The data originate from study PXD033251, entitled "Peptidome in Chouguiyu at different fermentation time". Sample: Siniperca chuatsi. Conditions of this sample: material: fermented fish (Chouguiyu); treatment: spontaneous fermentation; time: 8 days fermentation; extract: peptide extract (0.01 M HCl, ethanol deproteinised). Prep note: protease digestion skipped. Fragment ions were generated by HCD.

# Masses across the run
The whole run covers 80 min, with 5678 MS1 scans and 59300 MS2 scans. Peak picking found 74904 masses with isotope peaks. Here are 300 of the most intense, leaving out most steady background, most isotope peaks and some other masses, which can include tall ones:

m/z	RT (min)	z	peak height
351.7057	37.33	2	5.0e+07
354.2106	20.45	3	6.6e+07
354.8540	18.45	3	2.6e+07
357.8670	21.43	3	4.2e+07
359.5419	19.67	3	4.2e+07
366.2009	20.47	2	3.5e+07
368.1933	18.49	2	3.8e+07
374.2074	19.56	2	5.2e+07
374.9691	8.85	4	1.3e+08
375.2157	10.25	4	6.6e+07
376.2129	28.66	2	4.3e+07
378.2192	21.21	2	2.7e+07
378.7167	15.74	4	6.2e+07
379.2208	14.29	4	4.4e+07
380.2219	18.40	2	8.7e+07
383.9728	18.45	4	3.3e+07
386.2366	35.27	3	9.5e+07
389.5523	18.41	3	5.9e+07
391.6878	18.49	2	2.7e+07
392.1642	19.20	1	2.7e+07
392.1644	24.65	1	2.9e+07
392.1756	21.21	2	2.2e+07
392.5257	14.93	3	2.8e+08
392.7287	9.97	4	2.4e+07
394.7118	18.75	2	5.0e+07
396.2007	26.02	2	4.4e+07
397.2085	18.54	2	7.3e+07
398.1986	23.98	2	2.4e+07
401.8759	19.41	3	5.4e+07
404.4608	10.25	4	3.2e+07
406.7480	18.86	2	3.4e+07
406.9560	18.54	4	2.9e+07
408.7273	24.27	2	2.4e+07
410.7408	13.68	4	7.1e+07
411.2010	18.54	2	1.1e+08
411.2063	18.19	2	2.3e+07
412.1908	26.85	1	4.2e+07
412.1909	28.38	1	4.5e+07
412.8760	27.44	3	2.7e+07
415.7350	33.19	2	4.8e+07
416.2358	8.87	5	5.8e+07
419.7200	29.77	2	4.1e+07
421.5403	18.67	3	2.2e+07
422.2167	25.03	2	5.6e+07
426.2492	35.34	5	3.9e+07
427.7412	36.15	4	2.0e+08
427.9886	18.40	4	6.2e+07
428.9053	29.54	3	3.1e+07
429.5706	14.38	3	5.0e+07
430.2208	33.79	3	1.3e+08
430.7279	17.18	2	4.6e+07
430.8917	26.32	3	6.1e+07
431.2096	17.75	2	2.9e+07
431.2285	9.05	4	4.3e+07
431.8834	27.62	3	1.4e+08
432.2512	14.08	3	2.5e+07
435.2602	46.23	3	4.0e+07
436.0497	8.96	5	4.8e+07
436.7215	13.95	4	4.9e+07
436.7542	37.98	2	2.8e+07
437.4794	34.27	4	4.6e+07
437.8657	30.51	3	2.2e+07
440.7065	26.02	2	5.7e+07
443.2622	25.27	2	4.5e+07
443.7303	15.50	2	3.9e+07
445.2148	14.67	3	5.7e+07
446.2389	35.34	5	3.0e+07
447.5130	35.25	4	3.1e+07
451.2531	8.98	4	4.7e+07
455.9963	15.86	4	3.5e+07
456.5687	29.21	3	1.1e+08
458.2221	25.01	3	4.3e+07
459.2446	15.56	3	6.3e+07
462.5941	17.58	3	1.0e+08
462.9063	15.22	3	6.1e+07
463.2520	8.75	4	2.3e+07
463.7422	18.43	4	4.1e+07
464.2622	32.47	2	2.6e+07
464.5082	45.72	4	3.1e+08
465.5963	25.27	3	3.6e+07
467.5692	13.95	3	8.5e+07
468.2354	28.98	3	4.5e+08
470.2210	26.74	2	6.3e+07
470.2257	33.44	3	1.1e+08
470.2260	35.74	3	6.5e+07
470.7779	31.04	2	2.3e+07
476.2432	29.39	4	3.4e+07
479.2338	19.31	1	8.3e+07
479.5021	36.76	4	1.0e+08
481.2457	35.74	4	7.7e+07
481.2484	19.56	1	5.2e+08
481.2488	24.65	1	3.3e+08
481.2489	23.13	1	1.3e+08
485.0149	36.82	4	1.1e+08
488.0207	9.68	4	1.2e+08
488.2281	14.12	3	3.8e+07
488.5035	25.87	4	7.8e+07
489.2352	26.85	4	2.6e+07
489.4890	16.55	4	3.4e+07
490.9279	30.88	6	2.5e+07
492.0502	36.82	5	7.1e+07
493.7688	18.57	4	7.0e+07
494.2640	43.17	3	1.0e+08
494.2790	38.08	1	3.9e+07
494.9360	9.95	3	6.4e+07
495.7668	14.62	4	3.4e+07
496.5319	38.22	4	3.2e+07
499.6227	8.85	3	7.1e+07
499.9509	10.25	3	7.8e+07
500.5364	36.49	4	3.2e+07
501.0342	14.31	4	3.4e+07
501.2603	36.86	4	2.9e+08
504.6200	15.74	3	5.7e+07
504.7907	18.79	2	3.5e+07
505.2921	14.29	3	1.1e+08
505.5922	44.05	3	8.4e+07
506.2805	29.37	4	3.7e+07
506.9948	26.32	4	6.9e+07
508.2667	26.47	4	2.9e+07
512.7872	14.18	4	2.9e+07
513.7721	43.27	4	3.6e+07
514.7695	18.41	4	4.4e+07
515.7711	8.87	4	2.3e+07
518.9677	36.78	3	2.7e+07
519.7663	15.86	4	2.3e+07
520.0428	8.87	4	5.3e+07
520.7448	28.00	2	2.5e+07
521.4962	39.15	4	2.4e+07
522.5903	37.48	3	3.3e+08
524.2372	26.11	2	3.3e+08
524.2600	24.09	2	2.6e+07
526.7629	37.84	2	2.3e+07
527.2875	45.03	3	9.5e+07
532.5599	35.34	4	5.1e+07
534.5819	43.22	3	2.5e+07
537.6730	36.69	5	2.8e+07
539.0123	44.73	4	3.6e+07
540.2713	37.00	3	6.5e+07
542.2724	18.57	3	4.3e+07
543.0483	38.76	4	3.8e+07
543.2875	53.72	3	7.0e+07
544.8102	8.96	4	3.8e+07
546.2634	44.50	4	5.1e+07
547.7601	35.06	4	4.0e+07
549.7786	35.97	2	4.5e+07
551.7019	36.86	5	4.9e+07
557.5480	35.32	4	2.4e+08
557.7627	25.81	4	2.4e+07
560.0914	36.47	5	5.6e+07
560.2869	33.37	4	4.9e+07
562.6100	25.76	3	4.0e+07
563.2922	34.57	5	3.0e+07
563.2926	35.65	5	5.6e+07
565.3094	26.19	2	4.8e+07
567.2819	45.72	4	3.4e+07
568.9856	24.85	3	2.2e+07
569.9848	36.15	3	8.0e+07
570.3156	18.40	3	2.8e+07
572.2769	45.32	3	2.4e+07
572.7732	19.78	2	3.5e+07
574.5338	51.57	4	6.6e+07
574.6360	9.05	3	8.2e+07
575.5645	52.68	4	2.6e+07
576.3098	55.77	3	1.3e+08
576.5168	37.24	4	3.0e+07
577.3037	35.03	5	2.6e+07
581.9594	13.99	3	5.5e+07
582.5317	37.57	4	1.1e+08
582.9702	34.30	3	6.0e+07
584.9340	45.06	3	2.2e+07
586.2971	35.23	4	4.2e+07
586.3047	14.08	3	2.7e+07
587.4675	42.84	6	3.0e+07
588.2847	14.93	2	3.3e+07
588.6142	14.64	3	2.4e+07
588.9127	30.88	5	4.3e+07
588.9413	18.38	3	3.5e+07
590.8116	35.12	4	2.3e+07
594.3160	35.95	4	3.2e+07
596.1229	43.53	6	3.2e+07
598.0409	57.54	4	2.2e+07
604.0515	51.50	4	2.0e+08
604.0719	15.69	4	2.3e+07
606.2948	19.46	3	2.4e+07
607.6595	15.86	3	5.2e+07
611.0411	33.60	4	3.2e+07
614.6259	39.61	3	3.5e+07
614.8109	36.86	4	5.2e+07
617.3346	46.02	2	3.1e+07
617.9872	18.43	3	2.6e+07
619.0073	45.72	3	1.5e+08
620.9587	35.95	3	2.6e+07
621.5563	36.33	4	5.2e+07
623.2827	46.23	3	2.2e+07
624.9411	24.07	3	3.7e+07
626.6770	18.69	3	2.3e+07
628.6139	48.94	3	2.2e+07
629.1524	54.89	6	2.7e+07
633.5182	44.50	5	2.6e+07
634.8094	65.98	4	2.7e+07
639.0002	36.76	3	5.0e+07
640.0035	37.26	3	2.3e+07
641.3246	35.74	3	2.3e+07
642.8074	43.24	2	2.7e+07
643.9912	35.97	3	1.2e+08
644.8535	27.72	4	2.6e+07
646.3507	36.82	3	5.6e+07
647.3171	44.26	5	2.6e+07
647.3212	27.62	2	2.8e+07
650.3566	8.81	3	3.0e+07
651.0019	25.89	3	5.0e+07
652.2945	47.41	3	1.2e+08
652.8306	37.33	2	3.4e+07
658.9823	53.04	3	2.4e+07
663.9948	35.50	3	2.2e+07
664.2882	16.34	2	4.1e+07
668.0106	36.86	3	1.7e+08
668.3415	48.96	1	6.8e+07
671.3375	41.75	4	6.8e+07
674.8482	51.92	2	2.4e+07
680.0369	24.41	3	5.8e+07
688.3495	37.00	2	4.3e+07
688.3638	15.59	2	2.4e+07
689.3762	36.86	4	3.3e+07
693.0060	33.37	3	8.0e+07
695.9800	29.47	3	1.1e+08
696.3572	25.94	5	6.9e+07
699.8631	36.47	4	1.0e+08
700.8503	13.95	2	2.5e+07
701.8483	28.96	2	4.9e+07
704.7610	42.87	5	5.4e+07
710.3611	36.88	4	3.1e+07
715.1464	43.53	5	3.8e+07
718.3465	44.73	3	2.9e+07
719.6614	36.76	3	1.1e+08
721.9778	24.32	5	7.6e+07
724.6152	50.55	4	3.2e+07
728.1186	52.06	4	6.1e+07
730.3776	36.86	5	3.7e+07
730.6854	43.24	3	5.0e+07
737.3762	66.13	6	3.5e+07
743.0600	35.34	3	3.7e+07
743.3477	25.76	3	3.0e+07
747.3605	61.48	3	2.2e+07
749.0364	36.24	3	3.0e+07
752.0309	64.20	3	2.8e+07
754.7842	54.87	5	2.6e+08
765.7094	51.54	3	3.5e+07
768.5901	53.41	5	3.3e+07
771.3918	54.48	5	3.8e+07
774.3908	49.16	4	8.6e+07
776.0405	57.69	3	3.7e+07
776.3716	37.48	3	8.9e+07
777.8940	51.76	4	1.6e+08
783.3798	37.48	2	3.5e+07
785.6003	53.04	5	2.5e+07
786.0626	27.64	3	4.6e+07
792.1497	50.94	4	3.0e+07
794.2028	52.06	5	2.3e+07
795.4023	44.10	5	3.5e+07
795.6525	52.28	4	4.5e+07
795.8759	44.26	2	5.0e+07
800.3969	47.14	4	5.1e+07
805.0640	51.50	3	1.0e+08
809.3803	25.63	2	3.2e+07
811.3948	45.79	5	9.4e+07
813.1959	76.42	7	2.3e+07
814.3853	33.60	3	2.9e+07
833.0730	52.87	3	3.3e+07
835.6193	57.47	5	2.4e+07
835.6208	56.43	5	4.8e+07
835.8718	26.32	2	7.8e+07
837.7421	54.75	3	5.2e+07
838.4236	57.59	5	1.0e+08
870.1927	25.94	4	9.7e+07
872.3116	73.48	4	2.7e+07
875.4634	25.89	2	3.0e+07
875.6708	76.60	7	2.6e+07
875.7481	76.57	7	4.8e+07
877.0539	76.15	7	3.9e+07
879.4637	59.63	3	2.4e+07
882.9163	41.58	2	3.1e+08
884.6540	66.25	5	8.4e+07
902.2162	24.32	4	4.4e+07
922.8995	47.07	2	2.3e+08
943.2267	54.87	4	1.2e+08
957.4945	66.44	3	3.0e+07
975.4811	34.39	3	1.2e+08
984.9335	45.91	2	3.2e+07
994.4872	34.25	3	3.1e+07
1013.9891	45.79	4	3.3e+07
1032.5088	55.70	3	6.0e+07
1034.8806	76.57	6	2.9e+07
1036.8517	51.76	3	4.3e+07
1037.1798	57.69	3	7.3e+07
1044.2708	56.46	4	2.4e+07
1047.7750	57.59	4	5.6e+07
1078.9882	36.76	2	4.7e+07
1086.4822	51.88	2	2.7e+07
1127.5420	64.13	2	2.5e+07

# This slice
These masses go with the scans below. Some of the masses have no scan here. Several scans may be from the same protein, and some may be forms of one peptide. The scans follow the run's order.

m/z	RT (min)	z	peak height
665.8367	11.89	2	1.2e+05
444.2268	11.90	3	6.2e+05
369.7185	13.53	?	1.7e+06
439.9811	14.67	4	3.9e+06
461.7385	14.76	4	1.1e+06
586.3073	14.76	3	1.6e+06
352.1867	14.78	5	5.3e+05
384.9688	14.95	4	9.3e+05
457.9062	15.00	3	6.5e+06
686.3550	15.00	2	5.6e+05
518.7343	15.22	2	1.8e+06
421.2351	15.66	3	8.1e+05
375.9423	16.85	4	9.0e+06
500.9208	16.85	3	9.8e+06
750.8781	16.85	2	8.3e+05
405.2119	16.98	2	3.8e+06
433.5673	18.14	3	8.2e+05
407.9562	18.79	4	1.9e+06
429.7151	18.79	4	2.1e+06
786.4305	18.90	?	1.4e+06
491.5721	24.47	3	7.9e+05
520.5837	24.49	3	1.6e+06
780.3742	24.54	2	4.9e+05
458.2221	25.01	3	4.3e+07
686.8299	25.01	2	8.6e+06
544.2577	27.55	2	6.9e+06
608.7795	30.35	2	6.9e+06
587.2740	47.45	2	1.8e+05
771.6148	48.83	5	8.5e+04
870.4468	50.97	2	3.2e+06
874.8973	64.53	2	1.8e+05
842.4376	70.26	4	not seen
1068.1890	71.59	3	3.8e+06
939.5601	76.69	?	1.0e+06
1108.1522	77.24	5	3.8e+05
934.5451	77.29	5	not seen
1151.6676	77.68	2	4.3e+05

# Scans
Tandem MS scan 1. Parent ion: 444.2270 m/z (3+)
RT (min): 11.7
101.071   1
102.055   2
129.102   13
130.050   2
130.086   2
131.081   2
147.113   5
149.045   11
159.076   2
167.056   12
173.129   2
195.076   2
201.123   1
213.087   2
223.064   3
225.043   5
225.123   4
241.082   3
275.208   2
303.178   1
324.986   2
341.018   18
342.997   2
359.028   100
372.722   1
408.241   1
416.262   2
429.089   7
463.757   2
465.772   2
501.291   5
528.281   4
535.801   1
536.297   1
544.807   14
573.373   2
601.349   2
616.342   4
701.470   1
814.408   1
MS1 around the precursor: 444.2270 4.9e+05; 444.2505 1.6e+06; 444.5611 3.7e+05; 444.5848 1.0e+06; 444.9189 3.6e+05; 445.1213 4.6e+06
Suggested sequence: EEQEAKAELQR
Confidence: fairly high, 90%
Peak annotations:
101.071   1 immonium Q
102.055   2 a1+
129.102   13 ?
130.050   2 ?
130.086   2 ?
131.081   2 ?
147.113   5 ?
149.045   11 ?
159.076   2 ?
167.056   12 ?
173.129   2 ?
195.076   2 ?
201.123   1 ?
213.087   2 ?
223.064   3 ?
225.043   5 ?
225.123   4 ?
241.082   3 b2-H2O+
275.208   2 ?
303.178   1 y2+
324.986   2 ?
341.018   18 ?
342.997   2 ?
359.028   100 ?
372.722   1 y6++
408.241   1 y7++
416.262   2 y3+
429.089   7 ?
463.757   2 y8-H2O++
465.772   2 ?
501.291   5 ?
528.281   4 y4-NH3+
535.801   1 ?
536.297   1 ?
544.807   14 ?
573.373   2 ?
601.349   2 ?
616.342   4 y5+
701.470   1 ?
814.408   1 ?

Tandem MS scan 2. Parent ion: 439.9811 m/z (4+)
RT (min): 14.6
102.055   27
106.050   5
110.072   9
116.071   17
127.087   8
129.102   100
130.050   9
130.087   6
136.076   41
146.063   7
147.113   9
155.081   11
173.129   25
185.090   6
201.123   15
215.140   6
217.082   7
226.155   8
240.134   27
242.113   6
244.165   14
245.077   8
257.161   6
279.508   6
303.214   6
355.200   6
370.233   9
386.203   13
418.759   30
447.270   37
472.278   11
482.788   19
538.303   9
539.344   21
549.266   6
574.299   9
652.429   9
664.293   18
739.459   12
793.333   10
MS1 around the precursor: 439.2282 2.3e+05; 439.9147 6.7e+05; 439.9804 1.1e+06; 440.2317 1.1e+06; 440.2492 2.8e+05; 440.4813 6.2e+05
Suggested sequence: KQEYDEAGPSIVHRK
Confidence: high, 99%
Peak annotations:
102.055   27 immonium E
106.050   5 ?
110.072   9 immonium H
116.071   17 ?
127.087   8 GP-CO internal
129.102   100 y1-H2O+
130.050   9 ?
130.087   6 y1-NH3+
136.076   41 immonium Y
146.063   7 ?
147.113   9 y1+
155.081   11 GP internal
173.129   25 SI-CO internal
185.090   6 b3-NH3++
201.123   15 SI internal
215.140   6 ?
217.082   7 DE-CO internal
226.155   8 ?
240.134   27 b2-NH3+
242.113   6 GPS internal
244.165   14 ?
245.077   8 DE internal
257.161   6 b2+
279.508   6 y7+++
303.214   6 y2+
355.200   6 GPSI internal
370.233   9 y6++
386.203   13 b3+
418.759   30 y7++
447.270   37 y8++
472.278   11 ?
482.788   19 y9++
538.303   9 y10-H2O++
539.344   21 y4+
549.266   6 b4+
574.299   9 ?
652.429   9 y5+
664.293   18 b5+
739.459   12 y6+
793.333   10 b6+

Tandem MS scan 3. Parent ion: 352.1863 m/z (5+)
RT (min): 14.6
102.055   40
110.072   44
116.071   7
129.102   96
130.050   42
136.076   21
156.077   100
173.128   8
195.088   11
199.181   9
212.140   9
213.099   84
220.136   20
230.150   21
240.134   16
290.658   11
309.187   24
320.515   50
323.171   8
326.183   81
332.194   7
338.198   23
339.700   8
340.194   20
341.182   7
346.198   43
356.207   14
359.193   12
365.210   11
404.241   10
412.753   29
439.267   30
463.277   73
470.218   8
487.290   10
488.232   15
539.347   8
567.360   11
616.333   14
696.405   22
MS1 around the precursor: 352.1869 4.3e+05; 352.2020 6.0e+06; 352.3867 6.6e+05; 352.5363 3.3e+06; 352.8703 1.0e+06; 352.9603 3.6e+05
Suggested sequence: KQEYDEAGPSIVHRK
Confidence: low, 60%
Peak annotations:
102.055   40 immonium E
110.072   44 immonium H
116.071   7 ?
129.102   96 y1-H2O+
130.050   42 ?
136.076   21 immonium Y
156.077   100 ?
173.128   8 ?
195.088   11 ?
199.181   9 ?
212.140   9 ?
213.099   84 ?
220.136   20 ?
230.150   21 ?
240.134   16 b2-NH3+
290.658   11 ?
309.187   24 ?
320.515   50 ?
323.171   8 ?
326.183   81 ?
332.194   7 ?
338.198   23 ?
339.700   8 ?
340.194   20 ?
341.182   7 ?
346.198   43 ?
356.207   14 ?
359.193   12 ?
365.210   11 y10+++
404.241   10 ?
412.753   29 ?
439.267   30 ?
463.277   73 ?
470.218   8 ?
487.290   10 ?
488.232   15 ?
539.347   8 y4+
567.360   11 ?
616.333   14 ?
696.405   22 ?

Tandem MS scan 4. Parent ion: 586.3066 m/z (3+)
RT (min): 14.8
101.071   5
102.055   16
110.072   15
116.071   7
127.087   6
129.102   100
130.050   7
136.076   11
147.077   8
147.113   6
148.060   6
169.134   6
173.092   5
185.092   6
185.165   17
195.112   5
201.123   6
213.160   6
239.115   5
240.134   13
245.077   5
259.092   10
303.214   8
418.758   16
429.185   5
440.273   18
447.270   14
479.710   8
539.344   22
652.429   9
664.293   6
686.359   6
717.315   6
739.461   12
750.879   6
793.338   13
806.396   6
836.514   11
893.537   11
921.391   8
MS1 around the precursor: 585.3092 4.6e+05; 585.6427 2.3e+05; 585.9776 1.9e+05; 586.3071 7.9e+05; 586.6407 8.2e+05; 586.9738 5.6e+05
Same neutral mass as scan 2, at another charge and at about the same time. The peaks in common include that scan's b6+, y1+, y2+, y4+, y5+, y6+, y7++ and y8++.
Suggested sequence: KQEYDEAGPSIVHRK
Confidence: high, 99%
Peak annotations:
101.071   5 immonium Q
102.055   16 immonium E
110.072   15 immonium H
116.071   7 ?
127.087   6 ?
129.102   100 y1-H2O+
130.050   7 ?
136.076   11 immonium Y
147.077   8 ?
147.113   6 y1+
148.060   6 ?
169.134   6 ?
173.092   5 ?
185.092   6 b3-NH3++
185.165   17 IV-CO internal
195.112   5 ?
201.123   6 SI internal
213.160   6 IV internal
239.115   5 ?
240.134   13 b2-NH3+
245.077   5 DE internal
259.092   10 ?
303.214   8 y2+
418.758   16 y7++
429.185   5 ?
440.273   18 y3+
447.270   14 y8++
479.710   8 ?
539.344   22 y4+
652.429   9 y5+
664.293   6 b5+
686.359   6 y12++
717.315   6 ?
739.461   12 y6+
750.879   6 y13++
793.338   13 b6+
806.396   6 y14-NH3++
836.514   11 y7+
893.537   11 y8+
921.391   8 b8+

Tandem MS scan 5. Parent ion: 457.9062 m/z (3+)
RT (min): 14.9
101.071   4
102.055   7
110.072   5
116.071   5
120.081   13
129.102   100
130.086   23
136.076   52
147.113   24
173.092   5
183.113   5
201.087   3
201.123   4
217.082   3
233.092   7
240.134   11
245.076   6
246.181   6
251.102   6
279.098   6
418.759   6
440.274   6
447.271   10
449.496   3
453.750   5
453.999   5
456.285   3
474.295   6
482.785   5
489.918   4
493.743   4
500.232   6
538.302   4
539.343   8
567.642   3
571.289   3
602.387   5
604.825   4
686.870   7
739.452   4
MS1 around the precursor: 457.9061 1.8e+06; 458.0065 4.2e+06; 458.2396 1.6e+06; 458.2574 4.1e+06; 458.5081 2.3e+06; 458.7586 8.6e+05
Compared with scan 2, this peptide measures about 385.20 Da lighter. Recurring here: that scan's y1+, y4+, y6+, y7++, y8++ and y9++. Moved by the same mass: scan 2's b5+ to 279.098 (b2+ here).
Suggested sequence: YDEAGPSIVHRK
Confidence: high, 99%
Peak annotations:
101.071   4 ?
102.055   7 immonium E
110.072   5 immonium H
116.071   5 ?
120.081   13 ?
129.102   100 y1-H2O+
130.086   23 y1-NH3+
136.076   52 immonium Y
147.113   24 y1+
173.092   5 EA-CO internal
183.113   5 SI-H2O internal
201.087   3 EA internal
201.123   4 SI internal
217.082   3 DE-CO internal
233.092   7 ?
240.134   11 ?
245.076   6 DE internal
246.181   6 ?
251.102   6 a2+
279.098   6 b2+
418.759   6 y7++
440.274   6 y3+
447.271   10 y8++
449.496   3 ?
453.750   5 ?
453.999   5 ?
456.285   3 ?
474.295   6 ?
482.785   5 y9++
489.918   4 ?
493.743   4 ?
500.232   6 ?
538.302   4 y10-H2O++
539.343   8 y4+
567.642   3 ?
571.289   3 ?
602.387   5 ?
604.825   4 y11++
686.870   7 ?
739.452   4 y6+

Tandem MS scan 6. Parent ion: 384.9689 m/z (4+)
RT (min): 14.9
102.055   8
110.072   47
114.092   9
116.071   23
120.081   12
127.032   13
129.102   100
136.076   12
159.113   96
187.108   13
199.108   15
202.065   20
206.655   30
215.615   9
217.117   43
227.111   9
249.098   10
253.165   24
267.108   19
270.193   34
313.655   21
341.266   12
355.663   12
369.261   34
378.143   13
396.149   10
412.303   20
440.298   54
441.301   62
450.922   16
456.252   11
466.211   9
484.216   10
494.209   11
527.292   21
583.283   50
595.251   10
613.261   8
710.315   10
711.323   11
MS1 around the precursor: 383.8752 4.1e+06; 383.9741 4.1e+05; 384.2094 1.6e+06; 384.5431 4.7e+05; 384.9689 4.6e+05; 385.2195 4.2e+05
Suggested sequence: LRVAELNKHQETV
Confidence: low, 55%
Peak annotations:
102.055   8 immonium E
110.072   47 immonium H
114.092   9 ?
116.071   23 ?
120.081   12 ?
127.032   13 ?
129.102   100 ?
136.076   12 ?
159.113   96 ?
187.108   13 ?
199.108   15 ?
202.065   20 ?
206.655   30 ?
215.615   9 ?
217.117   43 ?
227.111   9 ?
249.098   10 ?
253.165   24 b2-NH3+
267.108   19 ?
270.193   34 b2+
313.655   21 ?
341.266   12 a3+
355.663   12 ?
369.261   34 b3+
378.143   13 ?
396.149   10 ?
412.303   20 a4+
440.298   54 b4+
441.301   62 ?
450.922   16 ?
456.252   11 ?
466.211   9 ?
484.216   10 ?
494.209   11 ?
527.292   21 ?
583.283   50 ?
595.251   10 ?
613.261   8 ?
710.315   10 ?
711.323   11 ?

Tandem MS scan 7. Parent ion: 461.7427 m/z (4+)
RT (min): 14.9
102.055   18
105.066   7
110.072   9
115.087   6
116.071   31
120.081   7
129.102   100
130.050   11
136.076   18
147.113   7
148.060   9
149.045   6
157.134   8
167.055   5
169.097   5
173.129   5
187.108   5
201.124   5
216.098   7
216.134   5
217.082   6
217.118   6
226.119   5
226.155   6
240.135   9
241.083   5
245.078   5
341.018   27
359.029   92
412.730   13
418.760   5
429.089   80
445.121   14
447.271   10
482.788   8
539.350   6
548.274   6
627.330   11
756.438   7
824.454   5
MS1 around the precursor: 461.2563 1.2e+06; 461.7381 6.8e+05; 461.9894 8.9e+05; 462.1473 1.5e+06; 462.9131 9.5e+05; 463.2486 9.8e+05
Against scan 4, this peptide measures about 87.04 Da heavier. Recurring here: that scan's y1+, y7++ and y8++.
Suggested sequence: SKQEYDEAGPSIVHRK
Confidence: fairly high, 90%
Peak annotations:
102.055   18 immonium E
105.066   7 ?
110.072   9 immonium H
115.087   6 ?
116.071   31 ?
120.081   7 ?
129.102   100 y1-H2O+
130.050   11 ?
136.076   18 immonium Y
147.113   7 y1+
148.060   9 ?
149.045   6 ?
157.134   8 ?
167.055   5 ?
169.097   5 ?
173.129   5 ?
187.108   5 ?
201.124   5 ?
216.098   7 ?
216.134   5 b2+
217.082   6 ?
217.118   6 ?
226.119   5 ?
226.155   6 ?
240.135   9 ?
241.083   5 ?
245.078   5 ?
341.018   27 ?
359.029   92 ?
412.730   13 ?
418.760   5 y7++
429.089   80 ?
445.121   14 ?
447.271   10 y8++
482.788   8 y9++
539.350   6 ?
548.274   6 ?
627.330   11 ?
756.438   7 ?
824.454   5 ?

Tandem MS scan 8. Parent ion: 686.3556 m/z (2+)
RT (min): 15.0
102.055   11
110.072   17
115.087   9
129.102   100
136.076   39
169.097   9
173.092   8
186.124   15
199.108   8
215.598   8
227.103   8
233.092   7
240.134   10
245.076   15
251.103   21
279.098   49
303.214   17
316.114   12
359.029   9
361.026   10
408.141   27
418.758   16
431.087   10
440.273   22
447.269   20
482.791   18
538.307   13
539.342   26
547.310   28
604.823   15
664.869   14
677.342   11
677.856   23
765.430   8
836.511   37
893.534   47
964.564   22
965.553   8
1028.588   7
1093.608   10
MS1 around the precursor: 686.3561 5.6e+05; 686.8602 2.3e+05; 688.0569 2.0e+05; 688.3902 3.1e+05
Same neutral mass as scan 5, in a different charge state and at about the same time. Recurring here: that scan's b2+, y3+, y4+, y7++, y8++, y9++ and y11++.
Suggested sequence: YDEAGPSIVHRK
Confidence: high, 99%
Peak annotations:
102.055   11 immonium E
110.072   17 immonium H
115.087   9 ?
129.102   100 y1-H2O+
136.076   39 immonium Y
169.097   9 ?
173.092   8 ?
186.124   15 ?
199.108   8 ?
215.598   8 ?
227.103   8 ?
233.092   7 ?
240.134   10 ?
245.076   15 DE internal
251.103   21 a2+
279.098   49 b2+
303.214   17 y2+
316.114   12 DEA internal
359.029   9 ?
361.026   10 ?
408.141   27 b3+
418.758   16 y7++
431.087   10 ?
440.273   22 y3+
447.269   20 y8++
482.791   18 y9++
538.307   13 y10-H2O++
539.342   26 y4+
547.310   28 y10++
604.823   15 y11++
664.869   14 ?
677.342   11 ?
677.856   23 ?
765.430   8 ?
836.511   37 y7+
893.534   47 y8+
964.564   22 y9+
965.553   8 ?
1028.588   7 ?
1093.608   10 y10+

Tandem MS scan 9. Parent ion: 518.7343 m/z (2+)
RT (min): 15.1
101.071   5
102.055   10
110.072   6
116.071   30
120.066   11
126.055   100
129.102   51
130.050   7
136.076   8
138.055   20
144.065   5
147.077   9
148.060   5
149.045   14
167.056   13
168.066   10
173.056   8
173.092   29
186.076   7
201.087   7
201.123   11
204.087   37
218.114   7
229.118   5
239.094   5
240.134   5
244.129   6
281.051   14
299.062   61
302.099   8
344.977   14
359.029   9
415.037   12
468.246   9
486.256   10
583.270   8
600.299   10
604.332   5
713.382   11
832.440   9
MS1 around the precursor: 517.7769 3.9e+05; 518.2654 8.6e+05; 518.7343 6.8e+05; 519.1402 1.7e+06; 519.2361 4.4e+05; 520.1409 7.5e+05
Suggested sequence: KQEYDEAGP
Confidence: fairly high, 90%
Peak annotations:
101.071   5 immonium Q
102.055   10 immonium E
110.072   6 ?
116.071   30 y1+
120.066   11 ?
126.055   100 ?
129.102   51 ?
130.050   7 ?
136.076   8 immonium Y
138.055   20 ?
144.065   5 ?
147.077   9 ?
148.060   5 ?
149.045   14 ?
167.056   13 ?
168.066   10 ?
173.056   8 ?
173.092   29 y2+
186.076   7 ?
201.087   7 ?
201.123   11 ?
204.087   37 ?
218.114   7 ?
229.118   5 ?
239.094   5 ?
240.134   5 b2-NH3+
244.129   6 y3+
281.051   14 ?
299.062   61 ?
302.099   8 ?
344.977   14 ?
359.029   9 ?
415.037   12 ?
468.246   9 ?
486.256   10 ?
583.270   8 ?
600.299   10 ?
604.332   5 ?
713.382   11 ?
832.440   9 ?

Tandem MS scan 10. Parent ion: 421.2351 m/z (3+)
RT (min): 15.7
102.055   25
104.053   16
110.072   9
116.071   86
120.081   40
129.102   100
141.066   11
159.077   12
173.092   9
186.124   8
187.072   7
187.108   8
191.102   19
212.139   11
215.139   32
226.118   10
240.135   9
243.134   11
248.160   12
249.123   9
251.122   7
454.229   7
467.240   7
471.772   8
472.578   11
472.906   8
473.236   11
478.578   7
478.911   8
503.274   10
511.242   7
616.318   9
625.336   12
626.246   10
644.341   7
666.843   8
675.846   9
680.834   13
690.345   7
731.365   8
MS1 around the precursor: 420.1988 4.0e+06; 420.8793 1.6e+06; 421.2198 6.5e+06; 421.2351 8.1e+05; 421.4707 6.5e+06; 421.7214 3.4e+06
Suggested sequence: no reliable match

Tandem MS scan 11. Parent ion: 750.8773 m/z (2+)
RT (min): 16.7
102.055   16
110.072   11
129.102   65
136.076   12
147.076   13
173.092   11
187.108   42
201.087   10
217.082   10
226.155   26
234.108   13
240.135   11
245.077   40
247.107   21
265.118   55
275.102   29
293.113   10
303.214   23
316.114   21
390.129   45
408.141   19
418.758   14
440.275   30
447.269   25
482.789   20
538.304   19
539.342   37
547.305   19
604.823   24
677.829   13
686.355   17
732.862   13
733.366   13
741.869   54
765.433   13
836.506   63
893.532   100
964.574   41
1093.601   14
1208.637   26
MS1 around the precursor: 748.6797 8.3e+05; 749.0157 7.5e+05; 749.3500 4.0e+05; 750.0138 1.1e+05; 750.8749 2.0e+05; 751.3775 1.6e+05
Against scan 5, this peptide measures about 129.04 Da heavier. Recurring here: that scan's y3+, y4+, y7++, y8++, y9++ and y11++. Moved by the same mass: scan 5's b2+ to 408.141 (b3+ here).
Suggested sequence: EYDEAGPSIVHRK
Confidence: high, 99%
Peak annotations:
102.055   16 a1+
110.072   11 immonium H
129.102   65 y1-H2O+
136.076   12 immonium Y
147.076   13 ?
173.092   11 EA-CO internal
187.108   42 ?
201.087   10 EA internal
217.082   10 DE-CO internal
226.155   26 ?
234.108   13 ?
240.135   11 ?
245.077   40 DE internal
247.107   21 ?
265.118   55 a2+
275.102   29 b2-H2O+
293.113   10 b2+
303.214   23 y2+
316.114   21 DEA internal
390.129   45 b3-H2O+
408.141   19 b3+
418.758   14 y7++
440.275   30 y3+
447.269   25 y8++
482.789   20 y9++
538.304   19 y10-H2O++
539.342   37 y4+
547.305   19 y10++
604.823   24 y11++
677.829   13 b12++
686.355   17 y12++
732.862   13 ?
733.366   13 ?
741.869   54 precursor-H2O++
765.433   13 ?
836.506   63 y7+
893.532   100 y8+
964.574   41 y9+
1093.601   14 y10+
1208.637   26 y11+

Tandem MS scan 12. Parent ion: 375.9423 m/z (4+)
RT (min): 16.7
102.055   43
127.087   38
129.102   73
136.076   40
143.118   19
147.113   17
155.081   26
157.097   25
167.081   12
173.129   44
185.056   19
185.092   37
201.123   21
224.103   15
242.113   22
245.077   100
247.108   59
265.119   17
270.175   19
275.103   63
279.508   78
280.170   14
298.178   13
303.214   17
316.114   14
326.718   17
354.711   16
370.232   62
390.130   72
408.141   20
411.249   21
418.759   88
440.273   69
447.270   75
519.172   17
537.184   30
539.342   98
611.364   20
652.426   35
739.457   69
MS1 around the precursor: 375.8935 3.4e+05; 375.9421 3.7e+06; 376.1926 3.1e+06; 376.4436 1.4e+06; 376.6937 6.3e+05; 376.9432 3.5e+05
The same neutral mass as scan 11, at another charge and at about the same time. Shared peaks include scan 11's b3+, y2+, y3+, y4+, y7++ and y8++.
Suggested sequence: EYDEAGPSIVHRK
Confidence: high, 99%
Peak annotations:
102.055   43 a1+
127.087   38 GP-CO internal
129.102   73 y1-H2O+
136.076   40 immonium Y
143.118   19 ?
147.113   17 y1+
155.081   26 GP internal
157.097   25 PS-CO internal
167.081   12 PS-H2O internal
173.129   44 SI-CO internal
185.056   19 ?
185.092   37 PS internal
201.123   21 SI internal
224.103   15 GPS-H2O internal
242.113   22 GPS internal
245.077   100 DE internal
247.108   59 ?
265.119   17 a2+
270.175   19 y4++
275.103   63 b2-H2O+
279.508   78 y7+++
280.170   14 ?
298.178   13 PSI internal
303.214   17 y2+
316.114   14 DEA internal
326.718   17 y5++
354.711   16 ?
370.232   62 y6++
390.130   72 b3-H2O+
408.141   20 b3+
411.249   21 ?
418.759   88 y7++
440.273   69 y3+
447.270   75 y8++
519.172   17 b4-H2O+
537.184   30 b4+
539.342   98 y4+
611.364   20 ?
652.426   35 y5+
739.457   69 y6+

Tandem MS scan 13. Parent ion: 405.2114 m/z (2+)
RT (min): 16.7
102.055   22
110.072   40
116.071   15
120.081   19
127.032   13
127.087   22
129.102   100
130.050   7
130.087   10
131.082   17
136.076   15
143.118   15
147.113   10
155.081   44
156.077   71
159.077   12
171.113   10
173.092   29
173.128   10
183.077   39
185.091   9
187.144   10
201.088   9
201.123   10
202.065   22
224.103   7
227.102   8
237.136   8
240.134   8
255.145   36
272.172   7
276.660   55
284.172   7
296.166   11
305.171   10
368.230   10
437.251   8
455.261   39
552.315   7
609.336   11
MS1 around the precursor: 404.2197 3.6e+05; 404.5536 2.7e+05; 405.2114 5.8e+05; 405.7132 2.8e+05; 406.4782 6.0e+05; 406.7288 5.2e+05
Suggested sequence: EAGPSIVH
Confidence: high, 99%
Peak annotations:
102.055   22 a1+
110.072   40 immonium H
116.071   15 ?
120.081   19 ?
127.032   13 ?
127.087   22 GP-CO internal
129.102   100 ?
130.050   7 ?
130.087   10 ?
131.082   17 ?
136.076   15 ?
143.118   15 ?
147.113   10 ?
155.081   44 GP internal
156.077   71 y1+
159.077   12 ?
171.113   10 ?
173.092   29 a2+
173.128   10 SI-CO internal
183.077   39 b2-H2O+
185.091   9 PS internal
187.144   10 ?
201.088   9 b2+
201.123   10 SI internal
202.065   22 ?
224.103   7 ?
227.102   8 ?
237.136   8 y2-H2O+
240.134   8 ?
255.145   36 y2+
272.172   7 ?
276.660   55 y5++
284.172   7 ?
296.166   11 y6-H2O++
305.171   10 y6++
368.230   10 y3+
437.251   8 y4-H2O+
455.261   39 y4+
552.315   7 y5+
609.336   11 y6+

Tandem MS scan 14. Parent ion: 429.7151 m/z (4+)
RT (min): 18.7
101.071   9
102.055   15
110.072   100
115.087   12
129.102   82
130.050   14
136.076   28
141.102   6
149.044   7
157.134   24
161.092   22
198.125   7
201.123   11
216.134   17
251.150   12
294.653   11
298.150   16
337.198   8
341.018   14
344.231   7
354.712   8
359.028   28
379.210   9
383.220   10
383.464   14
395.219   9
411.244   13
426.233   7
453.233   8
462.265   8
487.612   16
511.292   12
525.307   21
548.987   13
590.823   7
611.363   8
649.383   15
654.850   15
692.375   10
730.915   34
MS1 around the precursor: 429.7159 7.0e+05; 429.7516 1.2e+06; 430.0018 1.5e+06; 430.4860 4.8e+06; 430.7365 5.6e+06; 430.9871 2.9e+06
Compared with scan 7, this peptide measures about 128.11 Da lighter. Shared peaks include scan 7's b2+. Moved by the same mass, divided by the ion's charge: that scan's y7++ to 354.712 (y6++ here), y8++ to 383.220 (y7++ here).
Suggested sequence: SKQEYDEAGPSIVHR
Confidence: fairly high, 90%
Peak annotations:
101.071   9 immonium Q
102.055   15 immonium E
110.072   100 immonium H
115.087   12 ?
129.102   82 ?
130.050   14 ?
136.076   28 immonium Y
141.102   6 ?
149.044   7 ?
157.134   24 ?
161.092   22 ?
198.125   7 b2-H2O+
201.123   11 ?
216.134   17 b2+
251.150   12 ?
294.653   11 ?
298.150   16 ?
337.198   8 ?
341.018   14 ?
344.231   7 ?
354.712   8 y6++
359.028   28 ?
379.210   9 ?
383.220   10 y7++
383.464   14 ?
395.219   9 ?
411.244   13 y3+
426.233   7 ?
453.233   8 ?
462.265   8 ?
487.612   16 ?
511.292   12 ?
525.307   21 ?
548.987   13 ?
590.823   7 ?
611.363   8 y5+
649.383   15 ?
654.850   15 ?
692.375   10 ?
730.915   34 ?

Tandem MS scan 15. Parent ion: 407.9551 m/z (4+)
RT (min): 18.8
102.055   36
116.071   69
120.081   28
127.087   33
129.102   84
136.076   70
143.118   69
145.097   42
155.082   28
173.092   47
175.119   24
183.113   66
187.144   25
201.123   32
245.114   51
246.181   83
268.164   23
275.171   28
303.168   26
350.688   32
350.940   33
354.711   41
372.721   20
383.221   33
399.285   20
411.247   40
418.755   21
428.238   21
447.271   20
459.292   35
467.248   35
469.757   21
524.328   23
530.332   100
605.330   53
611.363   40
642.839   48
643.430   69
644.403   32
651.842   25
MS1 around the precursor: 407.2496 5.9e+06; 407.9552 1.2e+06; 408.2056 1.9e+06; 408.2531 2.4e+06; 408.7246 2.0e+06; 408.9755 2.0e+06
Relative to scan 14, this peptide measures about 87.04 Da lighter. The peaks in common include scan 14's y3+, y5+, y6++ and y7++.
Suggested sequence: KQEYDEAGPSIVHR
Confidence: fairly high, 90%
Peak annotations:
102.055   36 immonium E
116.071   69 ?
120.081   28 b2-H2O++
127.087   33 ?
129.102   84 ?
136.076   70 immonium Y
143.118   69 ?
145.097   42 ?
155.082   28 ?
173.092   47 ?
175.119   24 y1+
183.113   66 ?
187.144   25 ?
201.123   32 ?
245.114   51 ?
246.181   83 ?
268.164   23 ?
275.171   28 ?
303.168   26 ?
350.688   32 ?
350.940   33 ?
354.711   41 y6++
372.721   20 ?
383.221   33 y7++
399.285   20 ?
411.247   40 y3+
418.755   21 ?
428.238   21 ?
447.271   20 ?
459.292   35 ?
467.248   35 ?
469.757   21 ?
524.328   23 y4+
530.332   100 ?
605.330   53 ?
611.363   40 y5+
642.839   48 ?
643.430   69 ?
644.403   32 ?
651.842   25 ?

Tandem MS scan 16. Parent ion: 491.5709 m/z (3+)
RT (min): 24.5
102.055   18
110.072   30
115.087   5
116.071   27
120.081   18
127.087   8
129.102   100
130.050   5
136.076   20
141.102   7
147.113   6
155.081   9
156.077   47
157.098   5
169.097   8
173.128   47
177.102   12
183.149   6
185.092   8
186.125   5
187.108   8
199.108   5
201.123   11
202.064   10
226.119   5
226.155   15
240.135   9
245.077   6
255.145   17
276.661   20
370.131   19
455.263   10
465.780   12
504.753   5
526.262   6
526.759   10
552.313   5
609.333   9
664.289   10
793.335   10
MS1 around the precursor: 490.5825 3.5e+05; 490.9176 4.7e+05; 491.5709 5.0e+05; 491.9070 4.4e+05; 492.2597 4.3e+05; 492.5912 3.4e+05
Relative to scan 15, the neutral mass is about 156.10 Da lighter. Moved by the same mass, divided by the ion's charge: that scan's y3+ to 255.145 (y2+ here), y5+ to 455.263 (y4+ here), y6++ to 276.661 (y5++ here).
Suggested sequence: KQEYDEAGPSIVH
Confidence: high, 99%
Peak annotations:
102.055   18 immonium E
110.072   30 immonium H
115.087   5 ?
116.071   27 ?
120.081   18 b2-H2O++
127.087   8 ?
129.102   100 ?
130.050   5 ?
136.076   20 immonium Y
141.102   7 ?
147.113   6 ?
155.081   9 ?
156.077   47 y1+
157.098   5 ?
169.097   8 ?
173.128   47 ?
177.102   12 ?
183.149   6 ?
185.092   8 b3-NH3++
186.125   5 ?
187.108   8 ?
199.108   5 ?
201.123   11 ?
202.064   10 ?
226.119   5 AGP internal
226.155   15 ?
240.135   9 b2-NH3+
245.077   6 ?
255.145   17 y2+
276.661   20 y5++
370.131   19 ?
455.263   10 y4+
465.780   12 ?
504.753   5 ?
526.262   6 ?
526.759   10 ?
552.313   5 y5+
609.333   9 y6+
664.289   10 b5+
793.335   10 b6+

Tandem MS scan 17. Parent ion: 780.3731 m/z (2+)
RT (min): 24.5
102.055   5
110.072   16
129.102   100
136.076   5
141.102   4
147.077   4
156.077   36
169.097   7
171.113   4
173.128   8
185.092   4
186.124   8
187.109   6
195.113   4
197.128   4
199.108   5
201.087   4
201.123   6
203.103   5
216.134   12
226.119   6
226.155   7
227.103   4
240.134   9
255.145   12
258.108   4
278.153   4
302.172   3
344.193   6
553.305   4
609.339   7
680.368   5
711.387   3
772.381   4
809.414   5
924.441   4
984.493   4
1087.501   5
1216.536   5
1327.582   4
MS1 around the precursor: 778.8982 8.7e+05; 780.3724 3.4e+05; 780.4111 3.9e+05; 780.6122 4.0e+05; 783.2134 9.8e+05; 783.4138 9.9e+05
Compared with scan 16, the neutral mass is about 87.04 Da heavier. Shared peaks include that scan's y1+, y2+ and y6+.
Suggested sequence: SKQEYDEAGPSIVH
Confidence: high, 99%
Peak annotations:
102.055   5 immonium E
110.072   16 immonium H
129.102   100 ?
136.076   5 immonium Y
141.102   4 ?
147.077   4 ?
156.077   36 y1+
169.097   7 ?
171.113   4 ?
173.128   8 ?
185.092   4 ?
186.124   8 ?
187.109   6 ?
195.113   4 ?
197.128   4 ?
199.108   5 b2-NH3+
201.087   4 ?
201.123   6 ?
203.103   5 ?
216.134   12 b2+
226.119   6 AGP internal
226.155   7 ?
227.103   4 ?
240.134   9 ?
255.145   12 y2+
258.108   4 EAG internal
278.153   4 ?
302.172   3 ?
344.193   6 b3+
553.305   4 ?
609.339   7 y6+
680.368   5 y7+
711.387   3 ?
772.381   4 ?
809.414   5 y8+
924.441   4 y9+
984.493   4 ?
1087.501   5 y10+
1216.536   5 y11+
1327.582   4 y12-NH3+

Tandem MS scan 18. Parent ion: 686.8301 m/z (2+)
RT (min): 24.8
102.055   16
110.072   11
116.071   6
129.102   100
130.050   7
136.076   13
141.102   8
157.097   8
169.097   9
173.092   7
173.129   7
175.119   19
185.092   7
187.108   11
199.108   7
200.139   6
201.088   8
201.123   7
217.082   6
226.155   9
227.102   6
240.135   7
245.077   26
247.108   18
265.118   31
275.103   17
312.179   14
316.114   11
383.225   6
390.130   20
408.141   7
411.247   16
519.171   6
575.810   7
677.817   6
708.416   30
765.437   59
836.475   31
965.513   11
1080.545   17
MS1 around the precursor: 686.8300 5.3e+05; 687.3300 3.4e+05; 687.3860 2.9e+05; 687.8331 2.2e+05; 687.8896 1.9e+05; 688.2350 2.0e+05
Relative to scan 11, the neutral mass is about 128.09 Da lighter. Shared peaks include scan 11's b3+. Shifted by that mass: scan 11's y2+ to 175.119 (y1+ here), y3+ to 312.179 (y2+ here), y4+ to 411.247 (y3+ here), y7+ to 708.416 (y6+ here), y8+ to 765.437 (y7+ here).
Suggested sequence: EYDEAGPSIVHR
Confidence: high, 99%
Peak annotations:
102.055   16 a1+
110.072   11 immonium H
116.071   6 ?
129.102   100 ?
130.050   7 ?
136.076   13 immonium Y
141.102   8 ?
157.097   8 PS-CO internal
169.097   9 ?
173.092   7 EA-CO internal
173.129   7 SI-CO internal
175.119   19 y1+
185.092   7 PS internal
187.108   11 ?
199.108   7 ?
200.139   6 ?
201.088   8 EA internal
201.123   7 SI internal
217.082   6 DE-CO internal
226.155   9 ?
227.102   6 ?
240.135   7 ?
245.077   26 DE internal
247.108   18 ?
265.118   31 a2+
275.103   17 b2-H2O+
312.179   14 y2+
316.114   11 DEA internal
383.225   6 y7++
390.130   20 b3-H2O+
408.141   7 b3+
411.247   16 y3+
519.171   6 b4-H2O+
575.810   7 ?
677.817   6 precursor-H2O++
708.416   30 y6+
765.437   59 y7+
836.475   31 y8+
965.513   11 y9+
1080.545   17 y10+

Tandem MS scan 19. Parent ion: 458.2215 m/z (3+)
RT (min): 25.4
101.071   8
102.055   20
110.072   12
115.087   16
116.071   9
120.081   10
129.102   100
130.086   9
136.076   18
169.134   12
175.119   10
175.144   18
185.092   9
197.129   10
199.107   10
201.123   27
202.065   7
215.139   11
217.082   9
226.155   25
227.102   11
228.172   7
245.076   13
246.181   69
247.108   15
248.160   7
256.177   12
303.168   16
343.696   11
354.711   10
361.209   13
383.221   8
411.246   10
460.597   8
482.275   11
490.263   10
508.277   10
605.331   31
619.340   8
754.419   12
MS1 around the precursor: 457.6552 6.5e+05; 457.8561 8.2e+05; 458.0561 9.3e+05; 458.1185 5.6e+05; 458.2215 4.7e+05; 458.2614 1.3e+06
Same neutral mass as scan 18, at another charge. Recurring here: scan 18's y1+, y3+ and y7++.
Suggested sequence: EYDEAGPSIVHR
Confidence: fairly high, 90%
Peak annotations:
101.071   8 ?
102.055   20 a1+
110.072   12 immonium H
115.087   16 ?
116.071   9 ?
120.081   10 ?
129.102   100 ?
130.086   9 ?
136.076   18 immonium Y
169.134   12 ?
175.119   10 y1+
175.144   18 ?
185.092   9 ?
197.129   10 ?
199.107   10 ?
201.123   27 ?
202.065   7 ?
215.139   11 ?
217.082   9 ?
226.155   25 ?
227.102   11 ?
228.172   7 ?
245.076   13 ?
246.181   69 ?
247.108   15 ?
248.160   7 ?
256.177   12 ?
303.168   16 ?
343.696   11 ?
354.711   10 y6++
361.209   13 ?
383.221   8 y7++
411.246   10 y3+
460.597   8 ?
482.275   11 ?
490.263   10 ?
508.277   10 ?
605.331   31 ?
619.340   8 ?
754.419   12 ?

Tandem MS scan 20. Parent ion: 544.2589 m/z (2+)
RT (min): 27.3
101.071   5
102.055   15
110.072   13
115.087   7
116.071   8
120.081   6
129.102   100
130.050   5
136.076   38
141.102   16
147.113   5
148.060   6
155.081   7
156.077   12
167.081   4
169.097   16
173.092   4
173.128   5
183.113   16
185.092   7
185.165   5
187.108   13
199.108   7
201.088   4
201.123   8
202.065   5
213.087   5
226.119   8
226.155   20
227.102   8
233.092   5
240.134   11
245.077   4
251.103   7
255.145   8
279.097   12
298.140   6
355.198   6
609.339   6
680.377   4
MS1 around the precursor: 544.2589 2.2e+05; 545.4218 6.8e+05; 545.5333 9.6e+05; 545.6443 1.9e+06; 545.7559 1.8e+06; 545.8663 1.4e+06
Compared with scan 13, this peptide measures about 278.10 Da heavier. The peaks in common include scan 13's y1+, y2+ and y6+.
Suggested sequence: YDEAGPSIVH
Confidence: high, 99%
Peak annotations:
101.071   5 ?
102.055   15 immonium E
110.072   13 immonium H
115.087   7 ?
116.071   8 ?
120.081   6 ?
129.102   100 ?
130.050   5 ?
136.076   38 immonium Y
141.102   16 ?
147.113   5 ?
148.060   6 ?
155.081   7 ?
156.077   12 y1+
167.081   4 ?
169.097   16 ?
173.092   4 ?
173.128   5 ?
183.113   16 ?
185.092   7 ?
185.165   5 ?
187.108   13 ?
199.108   7 ?
201.088   4 ?
201.123   8 ?
202.065   5 ?
213.087   5 ?
226.119   8 AGP internal
226.155   20 ?
227.102   8 ?
233.092   5 ?
240.134   11 ?
245.077   4 ?
251.103   7 a2+
255.145   8 y2+
279.097   12 b2+
298.140   6 ?
355.198   6 GPSI internal
609.339   6 y6+
680.377   4 y7+

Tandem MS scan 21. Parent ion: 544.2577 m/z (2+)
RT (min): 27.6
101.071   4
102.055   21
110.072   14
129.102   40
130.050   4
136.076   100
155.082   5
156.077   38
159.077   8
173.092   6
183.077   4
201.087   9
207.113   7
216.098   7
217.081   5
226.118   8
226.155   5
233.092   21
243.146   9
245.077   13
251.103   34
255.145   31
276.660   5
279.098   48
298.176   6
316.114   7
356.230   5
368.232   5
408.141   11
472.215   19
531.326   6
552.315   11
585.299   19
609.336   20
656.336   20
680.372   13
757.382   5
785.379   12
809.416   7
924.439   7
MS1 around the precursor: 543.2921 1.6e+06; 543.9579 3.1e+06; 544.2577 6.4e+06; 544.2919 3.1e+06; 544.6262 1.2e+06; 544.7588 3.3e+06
Same precursor as scan 20 and at about the same time. The peaks in common include scan 20's b2+, y1+, y2+, y6+ and y7+.
Suggested sequence: YDEAGPSIVH
Confidence: high, 99%
Peak annotations:
101.071   4 ?
102.055   21 immonium E
110.072   14 immonium H
129.102   40 ?
130.050   4 ?
136.076   100 immonium Y
155.082   5 GP internal
156.077   38 y1+
159.077   8 ?
173.092   6 EA-CO internal
183.077   4 EA-H2O internal
201.087   9 EA internal
207.113   7 ?
216.098   7 ?
217.081   5 DE-CO internal
226.118   8 AGP internal
226.155   5 ?
233.092   21 ?
243.146   9 ?
245.077   13 DE internal
251.103   34 a2+
255.145   31 y2+
276.660   5 y5++
279.098   48 b2+
298.176   6 PSI internal
316.114   7 DEA internal
356.230   5 ?
368.232   5 y3+
408.141   11 b3+
472.215   19 ?
531.326   6 ?
552.315   11 y5+
585.299   19 ?
609.336   20 y6+
656.336   20 ?
680.372   13 y7+
757.382   5 ?
785.379   12 ?
809.416   7 y8+
924.439   7 y9+

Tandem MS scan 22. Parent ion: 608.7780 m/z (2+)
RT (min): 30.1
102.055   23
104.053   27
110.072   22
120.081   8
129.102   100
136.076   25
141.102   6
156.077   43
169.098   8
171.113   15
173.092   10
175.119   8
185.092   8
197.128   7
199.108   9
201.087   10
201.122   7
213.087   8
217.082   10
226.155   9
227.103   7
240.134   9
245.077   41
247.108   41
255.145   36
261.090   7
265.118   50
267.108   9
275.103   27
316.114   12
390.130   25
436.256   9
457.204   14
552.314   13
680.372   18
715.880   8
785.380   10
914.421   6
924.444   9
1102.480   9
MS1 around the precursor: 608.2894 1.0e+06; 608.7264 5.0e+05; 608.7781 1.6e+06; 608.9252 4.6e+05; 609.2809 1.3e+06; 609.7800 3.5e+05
Against scan 20, this peptide measures about 129.04 Da heavier. The peaks in common include scan 20's y1+, y2+ and y7+.
Suggested sequence: EYDEAGPSIVH
Confidence: high, 99%
Peak annotations:
102.055   23 a1+
104.053   27 ?
110.072   22 immonium H
120.081   8 ?
129.102   100 ?
136.076   25 immonium Y
141.102   6 ?
156.077   43 y1+
169.098   8 ?
171.113   15 ?
173.092   10 EA-CO internal
175.119   8 ?
185.092   8 PS internal
197.128   7 ?
199.108   9 ?
201.087   10 EA internal
201.122   7 SI internal
213.087   8 ?
217.082   10 DE-CO internal
226.155   9 ?
227.103   7 ?
240.134   9 ?
245.077   41 DE internal
247.108   41 ?
255.145   36 y2+
261.090   7 ?
265.118   50 a2+
267.108   9 ?
275.103   27 b2-H2O+
316.114   12 DEA internal
390.130   25 b3-H2O+
436.256   9 ?
457.204   14 ?
552.314   13 y5+
680.372   18 y7+
715.880   8 ?
785.380   10 ?
914.421   6 ?
924.444   9 y9+
1102.480   9 ?

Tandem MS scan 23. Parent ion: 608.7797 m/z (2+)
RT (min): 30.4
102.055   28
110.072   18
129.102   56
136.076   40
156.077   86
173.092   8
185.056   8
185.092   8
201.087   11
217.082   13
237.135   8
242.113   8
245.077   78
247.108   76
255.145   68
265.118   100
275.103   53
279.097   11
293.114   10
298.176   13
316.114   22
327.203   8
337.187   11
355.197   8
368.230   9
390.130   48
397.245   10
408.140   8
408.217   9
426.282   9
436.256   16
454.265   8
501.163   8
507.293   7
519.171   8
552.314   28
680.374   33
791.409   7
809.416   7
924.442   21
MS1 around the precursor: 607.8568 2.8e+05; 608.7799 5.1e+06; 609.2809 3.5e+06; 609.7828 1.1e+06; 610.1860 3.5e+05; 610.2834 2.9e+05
The same precursor as scan 22 and at about the same time. The peaks in common include scan 22's y1+, y2+, y5+, y7+ and y9+.
Suggested sequence: EYDEAGPSIVH
Confidence: high, 99%
Peak annotations:
102.055   28 a1+
110.072   18 immonium H
129.102   56 ?
136.076   40 immonium Y
156.077   86 y1+
173.092   8 EA-CO internal
185.056   8 ?
185.092   8 PS internal
201.087   11 EA internal
217.082   13 DE-CO internal
237.135   8 y2-H2O+
242.113   8 GPS internal
245.077   78 DE internal
247.108   76 ?
255.145   68 y2+
265.118   100 a2+
275.103   53 b2-H2O+
279.097   11 YD internal
293.114   10 b2+
298.176   13 PSI internal
316.114   22 DEA internal
327.203   8 ?
337.187   11 ?
355.197   8 GPSI internal
368.230   9 y3+
390.130   48 b3-H2O+
397.245   10 PSIV internal
408.140   8 b3+
408.217   9 ?
426.282   9 ?
436.256   16 ?
454.265   8 ?
501.163   8 ?
507.293   7 ?
519.171   8 b4-H2O+
552.314   28 y5+
680.374   33 y7+
791.409   7 y8-H2O+
809.416   7 y8+
924.442   21 y9+

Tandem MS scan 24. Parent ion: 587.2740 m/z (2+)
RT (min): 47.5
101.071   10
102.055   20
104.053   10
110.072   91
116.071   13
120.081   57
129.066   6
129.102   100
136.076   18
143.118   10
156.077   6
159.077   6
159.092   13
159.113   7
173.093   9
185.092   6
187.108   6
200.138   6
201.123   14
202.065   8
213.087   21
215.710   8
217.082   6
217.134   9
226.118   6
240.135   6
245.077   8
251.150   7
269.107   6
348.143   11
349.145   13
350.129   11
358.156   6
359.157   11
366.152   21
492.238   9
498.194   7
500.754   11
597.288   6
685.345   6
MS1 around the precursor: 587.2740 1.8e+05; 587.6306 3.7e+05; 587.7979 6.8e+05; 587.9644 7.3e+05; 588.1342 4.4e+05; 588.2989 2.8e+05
Suggested sequence: unidentified

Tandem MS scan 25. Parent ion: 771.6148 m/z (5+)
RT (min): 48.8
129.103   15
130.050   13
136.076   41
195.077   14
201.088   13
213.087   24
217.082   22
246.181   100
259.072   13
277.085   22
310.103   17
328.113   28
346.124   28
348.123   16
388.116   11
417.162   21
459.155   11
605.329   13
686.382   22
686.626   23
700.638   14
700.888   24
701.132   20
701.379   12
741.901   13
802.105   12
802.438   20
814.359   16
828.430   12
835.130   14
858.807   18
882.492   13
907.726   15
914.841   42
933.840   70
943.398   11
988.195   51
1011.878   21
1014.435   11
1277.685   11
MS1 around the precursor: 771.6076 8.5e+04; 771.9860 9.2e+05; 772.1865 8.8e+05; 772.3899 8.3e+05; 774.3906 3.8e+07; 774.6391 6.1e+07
Suggested sequence: no confident match

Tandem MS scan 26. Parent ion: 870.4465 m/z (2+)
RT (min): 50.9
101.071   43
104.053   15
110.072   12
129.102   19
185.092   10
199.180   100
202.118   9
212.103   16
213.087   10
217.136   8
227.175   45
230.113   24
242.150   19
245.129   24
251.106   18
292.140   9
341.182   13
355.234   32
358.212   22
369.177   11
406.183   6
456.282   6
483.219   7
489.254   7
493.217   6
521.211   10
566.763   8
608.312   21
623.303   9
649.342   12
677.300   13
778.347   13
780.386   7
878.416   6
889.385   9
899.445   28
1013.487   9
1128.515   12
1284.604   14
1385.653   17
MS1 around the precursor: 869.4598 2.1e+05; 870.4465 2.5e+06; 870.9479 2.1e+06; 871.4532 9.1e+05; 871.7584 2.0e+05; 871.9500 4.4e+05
Suggested sequence: unknown

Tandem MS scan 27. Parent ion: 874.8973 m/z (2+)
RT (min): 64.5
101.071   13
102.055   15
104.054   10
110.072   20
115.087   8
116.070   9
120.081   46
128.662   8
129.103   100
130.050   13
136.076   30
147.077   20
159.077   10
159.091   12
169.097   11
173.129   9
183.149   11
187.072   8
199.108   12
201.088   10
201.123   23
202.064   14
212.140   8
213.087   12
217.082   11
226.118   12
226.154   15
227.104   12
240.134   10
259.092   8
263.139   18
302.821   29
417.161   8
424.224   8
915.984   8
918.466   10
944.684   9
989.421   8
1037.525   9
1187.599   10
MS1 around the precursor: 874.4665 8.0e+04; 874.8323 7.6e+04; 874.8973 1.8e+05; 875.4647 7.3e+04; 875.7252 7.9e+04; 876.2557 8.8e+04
Suggested sequence: no peptide assigned

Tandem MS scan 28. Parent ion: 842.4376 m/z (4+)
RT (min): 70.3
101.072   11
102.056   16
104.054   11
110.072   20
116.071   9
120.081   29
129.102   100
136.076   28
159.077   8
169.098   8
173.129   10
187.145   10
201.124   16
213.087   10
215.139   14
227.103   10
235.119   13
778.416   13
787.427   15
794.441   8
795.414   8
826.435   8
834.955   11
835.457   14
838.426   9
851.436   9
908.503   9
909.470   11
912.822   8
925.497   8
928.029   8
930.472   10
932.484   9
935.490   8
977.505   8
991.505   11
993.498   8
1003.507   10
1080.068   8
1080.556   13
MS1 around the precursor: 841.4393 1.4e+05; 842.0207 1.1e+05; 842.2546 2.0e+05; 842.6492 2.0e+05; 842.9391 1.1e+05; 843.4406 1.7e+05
Suggested sequence: none found

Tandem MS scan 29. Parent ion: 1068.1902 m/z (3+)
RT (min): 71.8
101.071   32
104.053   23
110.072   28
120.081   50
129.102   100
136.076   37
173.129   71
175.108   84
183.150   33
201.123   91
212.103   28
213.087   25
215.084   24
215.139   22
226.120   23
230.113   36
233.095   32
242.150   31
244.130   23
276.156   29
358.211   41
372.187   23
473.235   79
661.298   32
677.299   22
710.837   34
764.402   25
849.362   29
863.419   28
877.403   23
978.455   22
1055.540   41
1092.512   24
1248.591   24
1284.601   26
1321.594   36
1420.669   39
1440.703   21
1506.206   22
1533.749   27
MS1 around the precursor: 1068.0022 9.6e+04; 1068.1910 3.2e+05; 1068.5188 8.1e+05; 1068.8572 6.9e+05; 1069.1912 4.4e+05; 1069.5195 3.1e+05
Suggested sequence: no reliable match

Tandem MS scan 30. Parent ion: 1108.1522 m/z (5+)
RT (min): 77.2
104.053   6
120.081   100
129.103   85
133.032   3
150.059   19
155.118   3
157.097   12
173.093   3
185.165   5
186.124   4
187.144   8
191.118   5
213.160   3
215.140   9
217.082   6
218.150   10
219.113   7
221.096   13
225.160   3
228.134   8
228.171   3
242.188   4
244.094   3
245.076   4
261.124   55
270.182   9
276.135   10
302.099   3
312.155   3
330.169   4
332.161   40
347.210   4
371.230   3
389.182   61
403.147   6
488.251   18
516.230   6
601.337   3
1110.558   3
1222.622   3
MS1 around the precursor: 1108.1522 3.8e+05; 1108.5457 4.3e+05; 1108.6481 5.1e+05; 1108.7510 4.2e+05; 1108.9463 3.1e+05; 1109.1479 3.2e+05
Suggested sequence: unassigned

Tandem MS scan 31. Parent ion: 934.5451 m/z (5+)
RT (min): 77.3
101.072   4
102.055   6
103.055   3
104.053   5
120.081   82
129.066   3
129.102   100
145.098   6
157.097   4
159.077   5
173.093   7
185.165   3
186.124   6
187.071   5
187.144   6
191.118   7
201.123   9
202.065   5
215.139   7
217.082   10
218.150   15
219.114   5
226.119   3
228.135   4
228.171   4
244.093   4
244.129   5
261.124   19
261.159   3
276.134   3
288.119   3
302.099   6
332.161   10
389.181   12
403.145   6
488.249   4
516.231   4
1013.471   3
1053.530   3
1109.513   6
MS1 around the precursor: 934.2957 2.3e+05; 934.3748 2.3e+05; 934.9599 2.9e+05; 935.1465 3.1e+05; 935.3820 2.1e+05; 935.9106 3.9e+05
Suggested sequence: no reliable match

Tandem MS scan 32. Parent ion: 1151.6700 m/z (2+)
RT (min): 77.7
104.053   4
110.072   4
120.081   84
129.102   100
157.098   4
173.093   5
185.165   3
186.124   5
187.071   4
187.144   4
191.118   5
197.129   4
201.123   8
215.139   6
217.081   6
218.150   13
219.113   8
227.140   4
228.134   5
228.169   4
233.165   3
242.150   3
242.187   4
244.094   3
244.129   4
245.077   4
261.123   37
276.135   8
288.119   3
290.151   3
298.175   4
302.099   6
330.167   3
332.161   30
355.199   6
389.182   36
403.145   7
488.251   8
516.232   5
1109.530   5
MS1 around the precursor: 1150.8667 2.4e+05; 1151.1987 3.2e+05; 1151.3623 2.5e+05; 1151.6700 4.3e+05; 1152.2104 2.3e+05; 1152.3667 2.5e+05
Suggested sequence: no confident match

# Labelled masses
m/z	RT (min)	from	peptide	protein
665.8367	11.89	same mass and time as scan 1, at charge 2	EEQEAKAELQR	Fast skeletal muscle myosin heavy chain isoform 3 (G0YU50)
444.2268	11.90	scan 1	EEQEAKAELQR	Fast skeletal muscle myosin heavy chain isoform 3 (G0YU50)
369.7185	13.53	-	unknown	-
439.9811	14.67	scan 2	KQEYDEAGPSIVHRK	Skeletal muscle alpha-actin (Q6TKP3)
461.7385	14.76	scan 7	SKQEYDEAGPSIVHRK	Skeletal muscle alpha-actin (Q6TKP3)
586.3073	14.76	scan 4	KQEYDEAGPSIVHRK	Skeletal muscle alpha-actin (Q6TKP3)
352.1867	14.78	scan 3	KQEYDEAGPSIVHRK (uncertain)	Skeletal muscle alpha-actin (Q6TKP3), if the peptide is right
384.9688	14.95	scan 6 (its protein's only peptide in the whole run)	LRVAELNKHQETV (uncertain)	FSRP, if the peptide is right (rests on one peptide)
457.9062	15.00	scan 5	YDEAGPSIVHRK	Skeletal muscle alpha-actin (Q6TKP3)
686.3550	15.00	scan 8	YDEAGPSIVHRK	Skeletal muscle alpha-actin (Q6TKP3)
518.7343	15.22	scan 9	KQEYDEAGP	Skeletal muscle alpha-actin (Q6TKP3)
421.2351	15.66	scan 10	unknown	-
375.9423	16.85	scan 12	EYDEAGPSIVHRK	Skeletal muscle alpha-actin (Q6TKP3)
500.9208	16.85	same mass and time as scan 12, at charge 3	EYDEAGPSIVHRK	Skeletal muscle alpha-actin (Q6TKP3)
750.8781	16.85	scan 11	EYDEAGPSIVHRK	Skeletal muscle alpha-actin (Q6TKP3)
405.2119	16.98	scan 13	EAGPSIVH	Skeletal muscle alpha-actin (Q6TKP3)
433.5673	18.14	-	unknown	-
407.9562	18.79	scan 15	KQEYDEAGPSIVHR	Skeletal muscle alpha-actin (Q6TKP3)
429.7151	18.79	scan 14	SKQEYDEAGPSIVHR	Skeletal muscle alpha-actin (Q6TKP3)
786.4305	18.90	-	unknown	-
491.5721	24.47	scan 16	KQEYDEAGPSIVH	Skeletal muscle alpha-actin (Q6TKP3)
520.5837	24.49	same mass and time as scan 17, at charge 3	SKQEYDEAGPSIVH	Skeletal muscle alpha-actin (Q6TKP3)
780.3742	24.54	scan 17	SKQEYDEAGPSIVH	Skeletal muscle alpha-actin (Q6TKP3)
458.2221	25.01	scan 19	EYDEAGPSIVHR	Skeletal muscle alpha-actin (Q6TKP3)
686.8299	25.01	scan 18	EYDEAGPSIVHR	Skeletal muscle alpha-actin (Q6TKP3)
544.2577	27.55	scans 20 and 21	YDEAGPSIVH	Skeletal muscle alpha-actin (Q6TKP3)
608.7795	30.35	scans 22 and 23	EYDEAGPSIVH	Skeletal muscle alpha-actin (Q6TKP3)
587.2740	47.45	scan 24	unknown	-
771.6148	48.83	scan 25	unknown	-
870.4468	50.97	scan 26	unknown	-
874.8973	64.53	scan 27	unknown	-
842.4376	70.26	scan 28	unknown	-
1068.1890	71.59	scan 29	unknown	-
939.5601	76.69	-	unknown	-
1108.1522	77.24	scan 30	unknown	-
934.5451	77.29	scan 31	unknown	-
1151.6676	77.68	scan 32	unknown	-

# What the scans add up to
- Scans 2, 4, 5, 7, 8, 9, 11, 12, 13, 14, 15, 16, 17, 18, 19, 20, 21, 22 and 23: 13 peptides of Skeletal muscle alpha-actin (Q6TKP3, Siniperca chuatsi). These scans cover residues 360-375 of its 377 residues. Scan 3 may belong here too.